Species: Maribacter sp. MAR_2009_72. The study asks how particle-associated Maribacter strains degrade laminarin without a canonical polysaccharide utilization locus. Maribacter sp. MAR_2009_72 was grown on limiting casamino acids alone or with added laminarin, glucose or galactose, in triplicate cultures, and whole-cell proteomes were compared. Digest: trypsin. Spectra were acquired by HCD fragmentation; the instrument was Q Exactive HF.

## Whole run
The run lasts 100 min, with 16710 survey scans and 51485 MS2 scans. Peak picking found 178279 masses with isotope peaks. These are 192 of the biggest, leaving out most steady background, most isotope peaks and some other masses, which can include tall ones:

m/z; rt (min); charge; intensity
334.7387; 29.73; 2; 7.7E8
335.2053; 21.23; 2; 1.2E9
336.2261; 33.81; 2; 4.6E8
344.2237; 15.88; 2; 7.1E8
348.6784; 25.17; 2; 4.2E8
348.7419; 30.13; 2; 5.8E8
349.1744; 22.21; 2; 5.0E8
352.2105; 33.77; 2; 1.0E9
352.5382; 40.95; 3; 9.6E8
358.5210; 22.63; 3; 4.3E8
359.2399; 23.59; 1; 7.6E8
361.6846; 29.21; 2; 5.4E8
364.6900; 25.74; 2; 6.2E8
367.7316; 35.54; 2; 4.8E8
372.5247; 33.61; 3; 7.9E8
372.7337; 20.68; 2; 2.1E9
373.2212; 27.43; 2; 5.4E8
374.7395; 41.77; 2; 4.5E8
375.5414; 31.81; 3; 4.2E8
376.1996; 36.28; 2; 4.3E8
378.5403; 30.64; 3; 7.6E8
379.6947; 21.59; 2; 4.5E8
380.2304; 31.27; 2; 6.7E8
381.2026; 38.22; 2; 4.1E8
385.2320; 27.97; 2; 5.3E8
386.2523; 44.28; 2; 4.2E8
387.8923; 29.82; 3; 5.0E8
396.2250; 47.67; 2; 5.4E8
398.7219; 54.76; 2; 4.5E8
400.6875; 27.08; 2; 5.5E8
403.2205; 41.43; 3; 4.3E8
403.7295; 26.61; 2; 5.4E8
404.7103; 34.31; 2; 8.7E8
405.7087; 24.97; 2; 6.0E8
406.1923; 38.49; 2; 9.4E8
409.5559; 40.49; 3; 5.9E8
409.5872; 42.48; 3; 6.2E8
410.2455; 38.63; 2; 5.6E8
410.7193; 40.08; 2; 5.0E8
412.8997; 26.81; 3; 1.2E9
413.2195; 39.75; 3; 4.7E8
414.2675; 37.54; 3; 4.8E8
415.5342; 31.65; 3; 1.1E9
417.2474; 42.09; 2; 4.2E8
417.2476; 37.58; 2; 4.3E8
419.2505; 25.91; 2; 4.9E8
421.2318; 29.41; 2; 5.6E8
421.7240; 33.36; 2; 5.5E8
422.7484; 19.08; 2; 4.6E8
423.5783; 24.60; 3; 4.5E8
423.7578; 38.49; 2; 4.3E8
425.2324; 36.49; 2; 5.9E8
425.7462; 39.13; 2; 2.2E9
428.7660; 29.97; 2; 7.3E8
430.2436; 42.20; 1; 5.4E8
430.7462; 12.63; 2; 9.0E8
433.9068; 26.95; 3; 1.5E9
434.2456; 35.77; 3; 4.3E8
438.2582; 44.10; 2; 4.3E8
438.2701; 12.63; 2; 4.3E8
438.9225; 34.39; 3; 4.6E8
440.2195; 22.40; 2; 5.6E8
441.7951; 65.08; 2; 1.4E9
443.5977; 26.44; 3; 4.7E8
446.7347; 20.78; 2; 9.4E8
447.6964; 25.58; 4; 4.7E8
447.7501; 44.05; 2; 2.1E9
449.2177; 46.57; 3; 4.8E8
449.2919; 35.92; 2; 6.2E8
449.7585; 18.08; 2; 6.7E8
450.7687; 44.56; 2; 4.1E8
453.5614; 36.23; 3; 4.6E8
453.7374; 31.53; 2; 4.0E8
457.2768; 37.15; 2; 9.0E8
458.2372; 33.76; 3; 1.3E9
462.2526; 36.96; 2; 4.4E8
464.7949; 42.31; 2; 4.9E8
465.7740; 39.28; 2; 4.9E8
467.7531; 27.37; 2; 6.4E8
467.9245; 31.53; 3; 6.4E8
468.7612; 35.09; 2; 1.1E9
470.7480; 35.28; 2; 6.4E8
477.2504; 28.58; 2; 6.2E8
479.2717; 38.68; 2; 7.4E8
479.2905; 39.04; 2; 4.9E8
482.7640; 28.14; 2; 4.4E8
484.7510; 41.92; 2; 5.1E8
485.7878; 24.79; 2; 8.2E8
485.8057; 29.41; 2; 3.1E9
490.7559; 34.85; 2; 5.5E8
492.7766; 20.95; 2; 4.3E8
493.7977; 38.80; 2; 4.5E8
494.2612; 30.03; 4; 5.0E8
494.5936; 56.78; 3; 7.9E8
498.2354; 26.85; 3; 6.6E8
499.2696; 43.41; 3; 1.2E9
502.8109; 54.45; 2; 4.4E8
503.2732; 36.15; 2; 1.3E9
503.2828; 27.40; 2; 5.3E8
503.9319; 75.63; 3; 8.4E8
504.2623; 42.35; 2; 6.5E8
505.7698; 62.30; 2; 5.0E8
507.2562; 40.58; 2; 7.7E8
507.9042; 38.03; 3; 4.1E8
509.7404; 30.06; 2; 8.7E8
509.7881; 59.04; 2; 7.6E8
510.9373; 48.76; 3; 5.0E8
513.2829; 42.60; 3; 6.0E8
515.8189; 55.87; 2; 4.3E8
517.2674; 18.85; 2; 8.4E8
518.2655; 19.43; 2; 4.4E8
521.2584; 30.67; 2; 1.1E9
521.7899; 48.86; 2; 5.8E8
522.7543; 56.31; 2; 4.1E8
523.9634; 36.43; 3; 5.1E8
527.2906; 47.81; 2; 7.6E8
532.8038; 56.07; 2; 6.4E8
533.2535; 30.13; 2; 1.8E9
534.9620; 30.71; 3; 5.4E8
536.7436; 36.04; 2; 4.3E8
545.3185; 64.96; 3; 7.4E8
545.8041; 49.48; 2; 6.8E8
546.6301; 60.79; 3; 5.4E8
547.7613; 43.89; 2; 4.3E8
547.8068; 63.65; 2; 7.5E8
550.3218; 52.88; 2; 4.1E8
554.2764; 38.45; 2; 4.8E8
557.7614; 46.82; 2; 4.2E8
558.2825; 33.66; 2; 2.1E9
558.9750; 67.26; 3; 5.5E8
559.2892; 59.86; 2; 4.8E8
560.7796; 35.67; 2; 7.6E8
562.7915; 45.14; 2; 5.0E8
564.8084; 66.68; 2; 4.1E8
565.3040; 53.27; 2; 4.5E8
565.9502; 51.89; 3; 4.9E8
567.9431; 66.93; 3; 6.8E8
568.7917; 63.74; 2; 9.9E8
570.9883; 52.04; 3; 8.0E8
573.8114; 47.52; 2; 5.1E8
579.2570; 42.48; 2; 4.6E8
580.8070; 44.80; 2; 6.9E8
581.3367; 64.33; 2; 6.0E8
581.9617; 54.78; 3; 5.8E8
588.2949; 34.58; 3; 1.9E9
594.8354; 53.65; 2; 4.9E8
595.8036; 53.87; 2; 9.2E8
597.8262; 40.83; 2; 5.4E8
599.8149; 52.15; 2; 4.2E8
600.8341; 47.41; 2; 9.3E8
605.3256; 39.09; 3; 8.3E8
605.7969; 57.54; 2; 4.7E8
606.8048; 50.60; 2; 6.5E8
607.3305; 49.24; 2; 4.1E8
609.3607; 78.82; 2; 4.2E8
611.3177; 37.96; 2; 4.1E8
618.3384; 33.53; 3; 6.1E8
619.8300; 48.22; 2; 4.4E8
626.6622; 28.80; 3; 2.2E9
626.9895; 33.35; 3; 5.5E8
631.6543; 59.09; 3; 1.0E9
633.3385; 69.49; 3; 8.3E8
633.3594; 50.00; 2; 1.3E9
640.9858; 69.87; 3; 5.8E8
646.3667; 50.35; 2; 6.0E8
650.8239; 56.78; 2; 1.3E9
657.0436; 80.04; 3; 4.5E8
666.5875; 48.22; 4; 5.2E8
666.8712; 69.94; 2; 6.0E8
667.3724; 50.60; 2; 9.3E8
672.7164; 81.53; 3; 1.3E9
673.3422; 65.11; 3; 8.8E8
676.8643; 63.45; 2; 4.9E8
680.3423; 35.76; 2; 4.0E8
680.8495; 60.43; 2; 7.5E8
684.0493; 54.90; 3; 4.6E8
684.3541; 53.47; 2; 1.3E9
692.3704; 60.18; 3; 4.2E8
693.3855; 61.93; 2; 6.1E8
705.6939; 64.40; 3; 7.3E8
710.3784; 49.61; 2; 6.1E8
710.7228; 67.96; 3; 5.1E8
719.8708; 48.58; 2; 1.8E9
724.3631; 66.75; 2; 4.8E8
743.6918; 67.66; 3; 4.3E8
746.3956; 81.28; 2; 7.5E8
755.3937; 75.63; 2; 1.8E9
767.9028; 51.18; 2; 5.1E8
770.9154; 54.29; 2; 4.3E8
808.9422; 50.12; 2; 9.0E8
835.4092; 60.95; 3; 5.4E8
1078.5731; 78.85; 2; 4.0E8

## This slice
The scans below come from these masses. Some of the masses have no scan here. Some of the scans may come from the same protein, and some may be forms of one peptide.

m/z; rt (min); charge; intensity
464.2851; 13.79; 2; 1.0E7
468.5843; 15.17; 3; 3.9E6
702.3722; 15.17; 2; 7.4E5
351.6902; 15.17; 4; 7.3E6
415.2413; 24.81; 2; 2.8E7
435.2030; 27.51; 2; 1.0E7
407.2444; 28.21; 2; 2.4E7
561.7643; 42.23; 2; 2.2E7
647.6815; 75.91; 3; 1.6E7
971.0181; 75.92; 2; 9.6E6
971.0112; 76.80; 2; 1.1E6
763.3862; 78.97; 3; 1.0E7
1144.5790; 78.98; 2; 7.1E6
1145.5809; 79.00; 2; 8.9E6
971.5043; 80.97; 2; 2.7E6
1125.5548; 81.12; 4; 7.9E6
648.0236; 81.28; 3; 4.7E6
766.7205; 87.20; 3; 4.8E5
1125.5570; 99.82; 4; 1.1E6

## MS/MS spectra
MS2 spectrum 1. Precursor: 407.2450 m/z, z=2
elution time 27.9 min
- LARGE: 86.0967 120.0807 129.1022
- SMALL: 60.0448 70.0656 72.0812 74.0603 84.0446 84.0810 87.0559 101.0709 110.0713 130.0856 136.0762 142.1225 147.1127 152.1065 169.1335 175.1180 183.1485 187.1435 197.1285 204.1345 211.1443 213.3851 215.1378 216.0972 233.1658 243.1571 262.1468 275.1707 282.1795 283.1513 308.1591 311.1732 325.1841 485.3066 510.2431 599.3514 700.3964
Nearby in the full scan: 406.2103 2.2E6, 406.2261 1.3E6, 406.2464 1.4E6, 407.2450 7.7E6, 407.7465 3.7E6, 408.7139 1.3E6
What each peak is: y1 +K (147.1127), y2 +G (204.1345), y3 +A (275.1707), y5 +PI (485.3066), y5(2+) (243.1571), y6 +N (599.3514), y7 +T (700.3964), b2 +LT (215.1378), y1-H2O (129.1022), y1-NH3 (130.0856), b2-H2O (197.1285), b3-H2O (311.1732), a2 (187.1435), internal PI-CO (183.1485), internal PI (211.1443), internal TN (216.0972), internal PIA (282.1795), internal NPI (325.1841), imm(P) (70.0656), imm(T) (74.0603), imm(K-NH3) (84.0810), imm(L/I) (86.0967), imm(N) (87.0559)
Proposed peptides:
* LTNPIAGK, 0.99
Source protein: Penicillin-binding protein 1A (SAMN05192540_1242, A0A1H4LB51, Maribacter dokdonensis)

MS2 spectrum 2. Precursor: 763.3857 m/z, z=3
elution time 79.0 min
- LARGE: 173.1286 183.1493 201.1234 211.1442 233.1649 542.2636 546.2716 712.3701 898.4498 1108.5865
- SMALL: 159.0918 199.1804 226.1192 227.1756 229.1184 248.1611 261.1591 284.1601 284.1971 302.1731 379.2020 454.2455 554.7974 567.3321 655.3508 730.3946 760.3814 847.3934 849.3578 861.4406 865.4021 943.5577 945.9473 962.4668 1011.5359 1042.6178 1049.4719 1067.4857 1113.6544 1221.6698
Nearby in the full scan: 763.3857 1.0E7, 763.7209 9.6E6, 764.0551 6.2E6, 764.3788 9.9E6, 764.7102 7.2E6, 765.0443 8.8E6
What each peak is: y2 +TK (248.1611), y3 +M (379.2020), y4 +Y (542.2636), y5 +L (655.3508), y6 +G (712.3701), y7 +W (898.4498), y8 +I (1011.5359), y9 +P (1108.5865), y9(2+) (554.7974), y10 +L (1221.6698), b2 +SI (201.1234), b3 +T (302.1731), b9 (865.4021), b11 +MA (1067.4857), b3-H2O (284.1601), b9-H2O (847.3934), b11-H2O (1049.4719), a2 (173.1286), internal LP-CO (183.1493), internal LP (211.1442), internal PIWG (454.2455), internal PIWGL (567.3321), internal PIWGLY (730.3946), imm(W) (159.0918)
Proposed peptides:
* SITYGQGASMALPIWGLYMTK, 0.99
Source protein: Penicillin-binding protein 1A (SAMN05192540_1242, A0A1H4LB51, Maribacter dokdonensis)

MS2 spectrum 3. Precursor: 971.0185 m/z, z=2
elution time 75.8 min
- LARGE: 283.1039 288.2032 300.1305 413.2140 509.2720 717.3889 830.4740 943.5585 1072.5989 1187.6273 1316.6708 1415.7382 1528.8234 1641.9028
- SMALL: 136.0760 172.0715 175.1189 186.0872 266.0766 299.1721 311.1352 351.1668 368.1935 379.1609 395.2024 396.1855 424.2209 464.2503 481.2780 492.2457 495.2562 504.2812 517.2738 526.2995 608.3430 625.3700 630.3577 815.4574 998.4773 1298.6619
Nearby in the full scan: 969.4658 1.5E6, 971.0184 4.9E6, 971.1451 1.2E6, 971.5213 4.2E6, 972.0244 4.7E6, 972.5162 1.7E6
What each peak is: y1 +R (175.1189), y2 +L (288.2032), y4 +ND (517.2738), y5 +I (630.3577), y6 +S (717.3889), y7 +L (830.4740), y8 +I (943.5585), y9 +E (1072.5989), y10 +D (1187.6273), y11 +E (1316.6708), y12 +V (1415.7382), y13 +L (1528.8234), y14 +L (1641.9028), b2 +NG (172.0715), b3 +Q (300.1305), b4 +L (413.2140), b5 +L (526.2995), b6 +V (625.3700), b9 +EDE (998.4773), y11-H2O (1298.6619), b3-NH3 (283.1039), b4-H2O (395.2024), b4-NH3 (396.1855), b5-NH3 (509.2720), b6-NH3 (608.3430), internal GQ (186.0872), internal GQL (299.1721)
Proposed peptides:
* NGQLLVEDEILSINDLR, 0.99

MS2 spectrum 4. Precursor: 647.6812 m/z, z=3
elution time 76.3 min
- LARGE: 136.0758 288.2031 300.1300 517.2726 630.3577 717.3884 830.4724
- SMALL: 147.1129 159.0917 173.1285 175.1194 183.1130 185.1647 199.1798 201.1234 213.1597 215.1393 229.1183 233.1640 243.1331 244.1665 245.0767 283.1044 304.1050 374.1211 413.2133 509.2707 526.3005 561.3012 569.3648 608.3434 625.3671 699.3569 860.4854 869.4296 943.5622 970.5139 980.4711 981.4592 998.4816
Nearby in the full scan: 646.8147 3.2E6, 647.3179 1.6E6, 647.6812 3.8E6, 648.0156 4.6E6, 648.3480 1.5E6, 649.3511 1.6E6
Same neutral mass as scan 3, at another charge and at about the same time. Recurring here: that scan's b9, y1, y2, y4, y5, y6, y7 and y8.
What each peak is: y1 +R (175.1194), y2 +L (288.2031), y4 +ND (517.2726), y5 +I (630.3577), y6 +S (717.3884), y7 +L (830.4724), y8 +I (943.5622), b3 +NGQ (300.1300), b4 +L (413.2133), b5 +L (526.3005), b6 +V (625.3671), b8 +ED (869.4296), b9 +E (998.4816), b3-NH3 (283.1044), b5-NH3 (509.2707), b6-NH3 (608.3434), b9-H2O (980.4711), b9-NH3 (981.4592), internal LS-CO (173.1285), internal LS-H2O (183.1130), internal LV-CO (185.1647), internal LS (201.1234), internal LV (213.1597), internal EI-CO (215.1393), internal VE (229.1183), internal EI (243.1331), internal ED (245.0767), internal EDE (374.1211)
Proposed peptides:
* NGQLLVEDEILSINDLR, 0.99

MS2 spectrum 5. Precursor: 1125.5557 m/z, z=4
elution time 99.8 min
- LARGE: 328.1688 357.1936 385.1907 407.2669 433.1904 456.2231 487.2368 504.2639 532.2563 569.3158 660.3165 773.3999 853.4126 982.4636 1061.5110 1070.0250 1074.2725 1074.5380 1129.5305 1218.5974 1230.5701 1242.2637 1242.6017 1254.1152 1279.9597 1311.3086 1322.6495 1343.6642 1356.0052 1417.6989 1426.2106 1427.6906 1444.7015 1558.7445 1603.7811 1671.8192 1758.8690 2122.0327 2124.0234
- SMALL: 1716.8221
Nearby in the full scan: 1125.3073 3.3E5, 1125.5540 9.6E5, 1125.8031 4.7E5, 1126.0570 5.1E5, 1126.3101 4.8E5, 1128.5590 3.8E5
What each peak is: y3 +LFK (407.2669), y7 (853.4126), y8 +E (982.4636), y9 +F (1129.5305), y10 +T (1230.5701), y11 +I (1343.6642), y12 +T (1444.7015), y13 +N (1558.7445), y14 +L (1671.8192), y15 +S (1758.8690), y18 +PEH (2122.0327), y18(2+) (1061.5110), y25(2+) (1426.2106), y33(3+) (1242.2637), y34(3+) +I (1279.9597), y35(3+) +Q (1322.6495), b4 (433.1904), b5 +V (532.2563), b6 +Q (660.3165), b7 +I (773.3999), y12-NH3 (1427.6906), y25-NH3(2+) (1417.6989), a5 (504.2639), internal PMV (328.1688), internal GPMV (385.1907), y33(3+) 13C (1242.6017)
Proposed peptides:
* FGPMVQIGTVDDEEKPTFASLLPEHSLNTITFEEAMDLFK isolated at M+2, 0.90

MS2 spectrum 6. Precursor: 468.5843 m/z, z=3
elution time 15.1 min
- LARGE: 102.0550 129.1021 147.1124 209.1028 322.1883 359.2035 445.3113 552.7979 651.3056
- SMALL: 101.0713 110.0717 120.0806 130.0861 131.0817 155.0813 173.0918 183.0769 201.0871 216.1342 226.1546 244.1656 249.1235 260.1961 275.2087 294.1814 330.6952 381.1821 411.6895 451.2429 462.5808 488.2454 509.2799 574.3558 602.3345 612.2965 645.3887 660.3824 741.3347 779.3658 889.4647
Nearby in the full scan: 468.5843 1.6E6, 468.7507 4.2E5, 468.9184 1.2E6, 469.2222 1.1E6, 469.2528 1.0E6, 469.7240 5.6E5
What each peak is: y1 +K (147.1124), y2 +K (275.2087), y4 +GI (445.3113), y5 +E (574.3558), y6 +A (645.3887), y8 +DE (889.4647), y9(2+) +K (509.2799), y10(2+) +S (552.7979), y11(2+) +V (602.3345), b2 +EA (201.0871), y1-H2O (129.1021), y1-NH3 (130.0861), b2-H2O (183.0769), b6-H2O (612.2965), b7-H2O (741.3347), a1 (102.0550), a2 (173.0918), prec-H2O(3+) (462.5808), internal SK (216.1342)
Proposed peptides:
* EAVSKDEAEGIKK, 0.99
Apparently also in the isolation window: SAQYEPSR, 2+, precursor 469.22. Ions: y3 (359.2035), y4 (488.2454), y5 (651.3056), y6 (779.3658)

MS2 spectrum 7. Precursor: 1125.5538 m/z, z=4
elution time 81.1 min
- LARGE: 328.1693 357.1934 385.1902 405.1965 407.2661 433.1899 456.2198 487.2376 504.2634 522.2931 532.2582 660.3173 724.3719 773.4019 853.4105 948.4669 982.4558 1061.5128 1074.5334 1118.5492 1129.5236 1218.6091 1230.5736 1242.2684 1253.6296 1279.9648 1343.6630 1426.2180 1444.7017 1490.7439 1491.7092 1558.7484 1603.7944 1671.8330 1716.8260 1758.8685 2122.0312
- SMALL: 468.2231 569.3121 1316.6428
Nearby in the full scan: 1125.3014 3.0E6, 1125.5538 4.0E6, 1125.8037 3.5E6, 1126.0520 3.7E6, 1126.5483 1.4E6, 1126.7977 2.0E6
What each peak is: y3 +LFK (407.2661), y4 +D (522.2931), y6 +AM (724.3719), y7 +E (853.4105), y8 +E (982.4558), y9 +F (1129.5236), y10 +T (1230.5736), y11 +I (1343.6630), y12 +T (1444.7017), y13 +N (1558.7484), y14 +L (1671.8330), y15 +S (1758.8685), y16(2+) +H (948.4669), y18 +PE (2122.0312), y18(2+) (1061.5128), y22(2+) (1253.6296), y25(2+) +PTF (1426.2180), y33(3+) (1242.2684), y34(3+) +I (1279.9648), b4 (433.1899), b5 +V (532.2582), b6 +Q (660.3173), b7 +I (773.4019), a4 (405.1965), a5 (504.2634), internal PMV (328.1693), internal GPMV (385.1902), internal PMVQI (569.3121)
Proposed peptides:
* FGPMVQIGTVDDEEKPTFASLLPEHSLNTITFEEAMDLFK isolated at M+2, 0.99

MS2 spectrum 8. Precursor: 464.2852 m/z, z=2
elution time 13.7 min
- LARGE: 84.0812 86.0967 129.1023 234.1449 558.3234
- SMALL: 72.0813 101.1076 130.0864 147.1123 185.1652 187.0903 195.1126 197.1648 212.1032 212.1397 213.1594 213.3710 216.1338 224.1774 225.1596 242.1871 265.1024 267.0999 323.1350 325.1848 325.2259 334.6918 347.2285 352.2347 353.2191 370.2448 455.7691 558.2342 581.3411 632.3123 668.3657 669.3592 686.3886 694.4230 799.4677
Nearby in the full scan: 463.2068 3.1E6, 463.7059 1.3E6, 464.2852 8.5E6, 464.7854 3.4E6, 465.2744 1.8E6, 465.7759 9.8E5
What each peak is: y1 +K (147.1123), y2 +S (234.1449), y3 +L (347.2285), y5 +PN (558.3234), y6 +Q (686.3886), y7 +L (799.4677), b2 +KL (242.1871), b3 +Q (370.2448), b5 +PN (581.3411), b6 +L (694.4230), y1-H2O (129.1023), y1-NH3 (130.0864), y2-H2O (216.1338), y6-H2O (668.3657), y6-NH3 (669.3592), y6-H2O(2+) (334.6918), b2-H2O (224.1774), b2-NH3 (225.1596), b3-H2O (352.2347), b3-NH3 (353.2191), a1 (101.1076), prec-NH3(2+) (455.7691), internal PN (212.1032), internal PNL (325.1848), imm(K-NH3) (84.0812), imm(L/I) (86.0967)
Proposed peptides:
* KLQPNLSK, 0.99

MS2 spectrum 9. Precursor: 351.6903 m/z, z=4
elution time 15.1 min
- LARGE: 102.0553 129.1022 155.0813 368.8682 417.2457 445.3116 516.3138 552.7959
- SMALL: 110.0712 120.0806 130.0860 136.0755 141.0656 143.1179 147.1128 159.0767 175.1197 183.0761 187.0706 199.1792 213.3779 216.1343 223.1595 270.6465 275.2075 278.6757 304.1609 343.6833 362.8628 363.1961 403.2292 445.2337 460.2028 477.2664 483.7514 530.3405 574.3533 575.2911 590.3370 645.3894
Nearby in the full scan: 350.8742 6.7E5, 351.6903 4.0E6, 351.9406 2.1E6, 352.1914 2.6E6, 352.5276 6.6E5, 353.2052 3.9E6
Same neutral mass as scan 6, at another charge and at about the same time. Recurring here: scan 6's y1, y2, y4, y5, y6 and y10(2+).
What each peak is: y1 +K (147.1128), y2 +K (275.2075), y4 +GI (445.3116), y4(2+) (223.1595), y5 +E (574.3533), y6 +A (645.3894), y8(2+) +DE (445.2337), y10(2+) +SK (552.7959), y10(3+) (368.8682), y1-H2O (129.1022), y1-NH3 (130.0860), y5-H2O(2+) (278.6757), b2-H2O (183.0761), a1 (102.0553), internal SKDE (460.2028)
Proposed peptides:
* EAVSKDEAEGIKK, 0.85
* EGVTKDEAEGIKK, 0.15
The fragments do not clearly separate these candidates.

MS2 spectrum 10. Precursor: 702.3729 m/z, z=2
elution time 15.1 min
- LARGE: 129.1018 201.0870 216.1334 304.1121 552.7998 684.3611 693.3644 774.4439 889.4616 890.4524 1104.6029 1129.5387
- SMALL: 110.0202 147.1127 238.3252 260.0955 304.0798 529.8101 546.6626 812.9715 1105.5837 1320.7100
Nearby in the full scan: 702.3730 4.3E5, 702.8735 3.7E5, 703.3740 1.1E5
The same neutral mass as scan 6, in a different charge state and at about the same time. The peaks in common include scan 6's b2, y1, y8 and y10(2+).
What each peak is: y1 +K (147.1127), y7 (774.4439), y8 +D (889.4616), y10 +SK (1104.6029), y10(2+) (552.7998), b2 +EA (201.0870), b11 (1129.5387), y1-H2O (129.1018), prec-H2O(2+) (693.3644), internal SK (216.1334)
Proposed peptides:
* EAVSKDEAEGIKK, 0.99

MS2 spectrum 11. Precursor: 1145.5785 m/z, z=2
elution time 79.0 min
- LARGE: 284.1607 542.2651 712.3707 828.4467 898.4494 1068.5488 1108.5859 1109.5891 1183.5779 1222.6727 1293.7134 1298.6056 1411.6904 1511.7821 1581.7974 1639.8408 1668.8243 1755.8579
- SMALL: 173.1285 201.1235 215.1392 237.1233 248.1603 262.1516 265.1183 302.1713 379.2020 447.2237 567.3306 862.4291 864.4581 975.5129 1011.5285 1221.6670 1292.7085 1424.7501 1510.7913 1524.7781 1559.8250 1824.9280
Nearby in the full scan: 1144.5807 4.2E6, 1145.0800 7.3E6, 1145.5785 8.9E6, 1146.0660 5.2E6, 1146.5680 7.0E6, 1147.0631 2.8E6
What each peak is: y2 +TK (248.1603), y3 +M (379.2020), y4 +Y (542.2651), y6 +GL (712.3707), y7 +W (898.4494), y8 +I (1011.5285), y9 +P (1108.5859), y10 +L (1221.6670), y11 +A (1292.7085), y13 +SM (1510.7913), b2 +SI (201.1235), b3 +T (302.1713), b3-H2O (284.1607), b4-H2O (447.2237), a2 (173.1285), internal PIWGL (567.3306), y9 13C (1109.5891), y10 13C (1222.6727), y11 13C (1293.7134), y13 13C (1511.7821)
Proposed peptides:
* SITYGQGASMALPIWGLYMTK isolated at M+2, 0.95
Source protein: Penicillin-binding protein 1A (SAMN05192540_1242, A0A1H4LB51, Maribacter dokdonensis)

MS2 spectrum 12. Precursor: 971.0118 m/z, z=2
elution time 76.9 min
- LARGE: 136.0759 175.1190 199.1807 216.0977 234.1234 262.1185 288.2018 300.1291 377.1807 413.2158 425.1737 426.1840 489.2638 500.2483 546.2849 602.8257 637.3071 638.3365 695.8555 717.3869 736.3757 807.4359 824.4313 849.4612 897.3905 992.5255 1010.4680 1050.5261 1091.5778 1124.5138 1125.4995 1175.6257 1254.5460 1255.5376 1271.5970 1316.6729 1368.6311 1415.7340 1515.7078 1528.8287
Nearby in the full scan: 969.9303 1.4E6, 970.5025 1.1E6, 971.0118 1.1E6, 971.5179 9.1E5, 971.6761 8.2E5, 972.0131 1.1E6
The same neutral mass as scan 4, in a different charge state. Shared peaks include that scan's b3, b4, y1, y2 and y6.
What each peak is: y1 +R (175.1190), y2 +L (288.2018), y6 (717.3869), y11 (1316.6729), y12 +V (1415.7340), y13 +L (1528.8287), b3 +NGQ (300.1291), b4 +L (413.2158), y4-NH3 (500.2483)
Proposed peptides:
* NGQLLVEDEILSINDLR, 0.90

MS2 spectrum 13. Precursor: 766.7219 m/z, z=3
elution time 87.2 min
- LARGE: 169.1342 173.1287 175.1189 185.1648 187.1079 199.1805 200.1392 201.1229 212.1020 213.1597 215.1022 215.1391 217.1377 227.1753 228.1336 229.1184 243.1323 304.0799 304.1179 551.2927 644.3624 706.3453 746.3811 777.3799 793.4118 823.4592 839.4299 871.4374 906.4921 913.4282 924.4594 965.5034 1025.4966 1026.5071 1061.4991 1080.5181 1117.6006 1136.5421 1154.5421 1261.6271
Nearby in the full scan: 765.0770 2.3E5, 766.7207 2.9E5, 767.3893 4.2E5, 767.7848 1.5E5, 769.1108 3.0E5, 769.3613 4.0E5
What each peak is: y6 (706.3453), y7 +A (777.3799), y8 +F (924.4594), y9 +T (1025.4966), y10 +E (1154.5421), b2 +DV (215.1022), y10-H2O (1136.5421), a2 (187.1079), y9 13C (1026.5071)
Proposed peptides:
* DVFGNAVDLLVETFAMEEAVK isolated at M+1, 0.90

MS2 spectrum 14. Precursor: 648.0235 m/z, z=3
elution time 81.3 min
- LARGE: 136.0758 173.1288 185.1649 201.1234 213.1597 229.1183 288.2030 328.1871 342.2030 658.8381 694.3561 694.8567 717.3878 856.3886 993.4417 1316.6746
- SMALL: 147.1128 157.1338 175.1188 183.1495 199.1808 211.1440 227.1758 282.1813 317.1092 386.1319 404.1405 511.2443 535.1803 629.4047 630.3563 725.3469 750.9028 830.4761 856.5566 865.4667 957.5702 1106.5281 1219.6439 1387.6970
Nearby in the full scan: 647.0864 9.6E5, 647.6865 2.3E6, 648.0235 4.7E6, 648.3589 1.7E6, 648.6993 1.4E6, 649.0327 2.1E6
What each peak is: y1 +R (175.1188), y2 +L (288.2030), y5 +IND (630.3563), y6 +S (717.3878), y7 +L (830.4761), y11 (1316.6746), y11(2+) (658.8381), internal LVE (342.2030)
Proposed peptides:
* NGQLLVEDEILSINDLR isolated at M+1, 0.60
* N[+0.9840]GQLLVEDEILSINDLR, 0.10
Either deamidation, or the instrument picked a heavier isotope.

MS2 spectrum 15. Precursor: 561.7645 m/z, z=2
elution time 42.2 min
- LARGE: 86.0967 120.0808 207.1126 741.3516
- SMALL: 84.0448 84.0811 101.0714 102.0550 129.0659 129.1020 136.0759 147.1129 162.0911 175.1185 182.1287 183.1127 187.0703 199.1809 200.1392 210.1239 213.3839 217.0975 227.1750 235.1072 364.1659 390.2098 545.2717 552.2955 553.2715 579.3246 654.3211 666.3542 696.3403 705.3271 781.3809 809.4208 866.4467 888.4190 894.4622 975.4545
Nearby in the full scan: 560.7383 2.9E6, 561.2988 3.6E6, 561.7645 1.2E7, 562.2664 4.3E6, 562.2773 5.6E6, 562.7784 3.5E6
What each peak is: y1 +R (175.1185), y3 +NT (390.2098), y4 +Y (553.2715), y5 +T (654.3211), y6 +S (741.3516), y7 +F (888.4190), y8 +S (975.4545), b2 +FS (235.1072), b2-H2O (217.0975), b3-H2O (364.1659), a2 (207.1126), imm(F) (120.0808), imm(Y) (136.0759)
Proposed peptides:
* FSFSTYNTR, 0.99
Apparently also in the isolation window: QVLDSYIQR, 2+, precursor 561.30. Ions: y4 (579.3246), y5 (666.3542), y6 (781.3809), y7 (894.4622)

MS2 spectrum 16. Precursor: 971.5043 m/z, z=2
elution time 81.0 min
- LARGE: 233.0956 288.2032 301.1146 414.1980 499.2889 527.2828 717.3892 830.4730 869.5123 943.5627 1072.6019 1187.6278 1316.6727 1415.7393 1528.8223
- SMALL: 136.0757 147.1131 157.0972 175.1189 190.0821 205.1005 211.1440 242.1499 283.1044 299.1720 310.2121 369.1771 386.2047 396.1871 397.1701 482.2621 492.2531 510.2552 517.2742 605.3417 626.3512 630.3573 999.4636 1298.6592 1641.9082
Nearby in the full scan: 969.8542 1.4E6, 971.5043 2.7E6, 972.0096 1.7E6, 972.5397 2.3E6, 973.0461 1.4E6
Against scan 3, the neutral mass is about 0.97 Da heavier. Shared peaks include scan 3's y7, y8, y9, y10, y11, y12, y13 and y14. Shifted by that mass: scan 3's b5 to 527.2828, b6 to 626.3512, b9 to 999.4636.
What each peak is: y1 +R (175.1189), y2 +L (288.2032), y4 +ND (517.2742), y5 +I (630.3573), y6 +S (717.3892), y7 +L (830.4730), y8 +I (943.5627), y9 +E (1072.6019), y10 +D (1187.6278), y11 +E (1316.6727), y12 +V (1415.7393), y13 +L (1528.8223), y14 +L (1641.9082), b3 +N[+0.9840]GQ (301.1146), b4 +L (414.1980), b5 +L (527.2828), b6 +V (626.3512), b9 +EDE (999.4636), y3-NH3 (386.2047), y11-H2O (1298.6592), b3-H2O (283.1044), b4-H2O (396.1871), b4-NH3 (397.1701), b5-NH3 (510.2552), a5 (499.2889), internal QL (242.1499), internal GQL (299.1720)
Proposed peptides:
* N[+0.9840]GQLLVEDEILSINDLR, 0.80
* NGQ[+0.9840]LLVEDEILSINDLR, 0.15
The peaks do not settle the modification site.

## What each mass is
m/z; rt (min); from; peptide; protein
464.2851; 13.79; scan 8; KLQPNLSK; -
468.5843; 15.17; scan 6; EAVSKDEAEGIKK; -
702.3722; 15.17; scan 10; EAVSKDEAEGIKK; -
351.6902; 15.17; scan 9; EAVSKDEAEGIKK; -
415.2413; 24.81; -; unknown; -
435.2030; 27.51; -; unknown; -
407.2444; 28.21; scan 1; LTNPIAGK; Penicillin-binding protein 1A (A0A1H4LB51)
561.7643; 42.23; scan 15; FSFSTYNTR; -
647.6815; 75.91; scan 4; NGQLLVEDEILSINDLR; -
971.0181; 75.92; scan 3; NGQLLVEDEILSINDLR; -
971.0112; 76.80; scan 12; NGQLLVEDEILSINDLR; -
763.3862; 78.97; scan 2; SITYGQGASMALPIWGLYMTK; Penicillin-binding protein 1A (A0A1H4LB51)
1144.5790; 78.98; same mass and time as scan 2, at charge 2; SITYGQGASMALPIWGLYMTK; Penicillin-binding protein 1A (A0A1H4LB51)
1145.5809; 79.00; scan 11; SITYGQGASMALPIWGLYMTK isolated at M+2; Penicillin-binding protein 1A (A0A1H4LB51)
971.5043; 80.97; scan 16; N[+0.9840]GQLLVEDEILSINDLR (site uncertain); -
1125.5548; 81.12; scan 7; FGPMVQIGTVDDEEKPTFASLLPEHSLNTITFEEAMDLFK isolated at M+2; -
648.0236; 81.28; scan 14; NGQLLVEDEILSINDLR isolated at M+1 (uncertain); -
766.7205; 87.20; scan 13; DVFGNAVDLLVETFAMEEAVK isolated at M+1; -
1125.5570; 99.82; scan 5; FGPMVQIGTVDDEEKPTFASLLPEHSLNTITFEEAMDLFK isolated at M+2; -

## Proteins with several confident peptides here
- Scans 1, 2 and 11: 2 peptides of Penicillin-binding protein 1A (SAMN05192540_1242, A0A1H4LB51, Maribacter dokdonensis). These scans cover residues 670-677 and 713-733 of its 781 residues.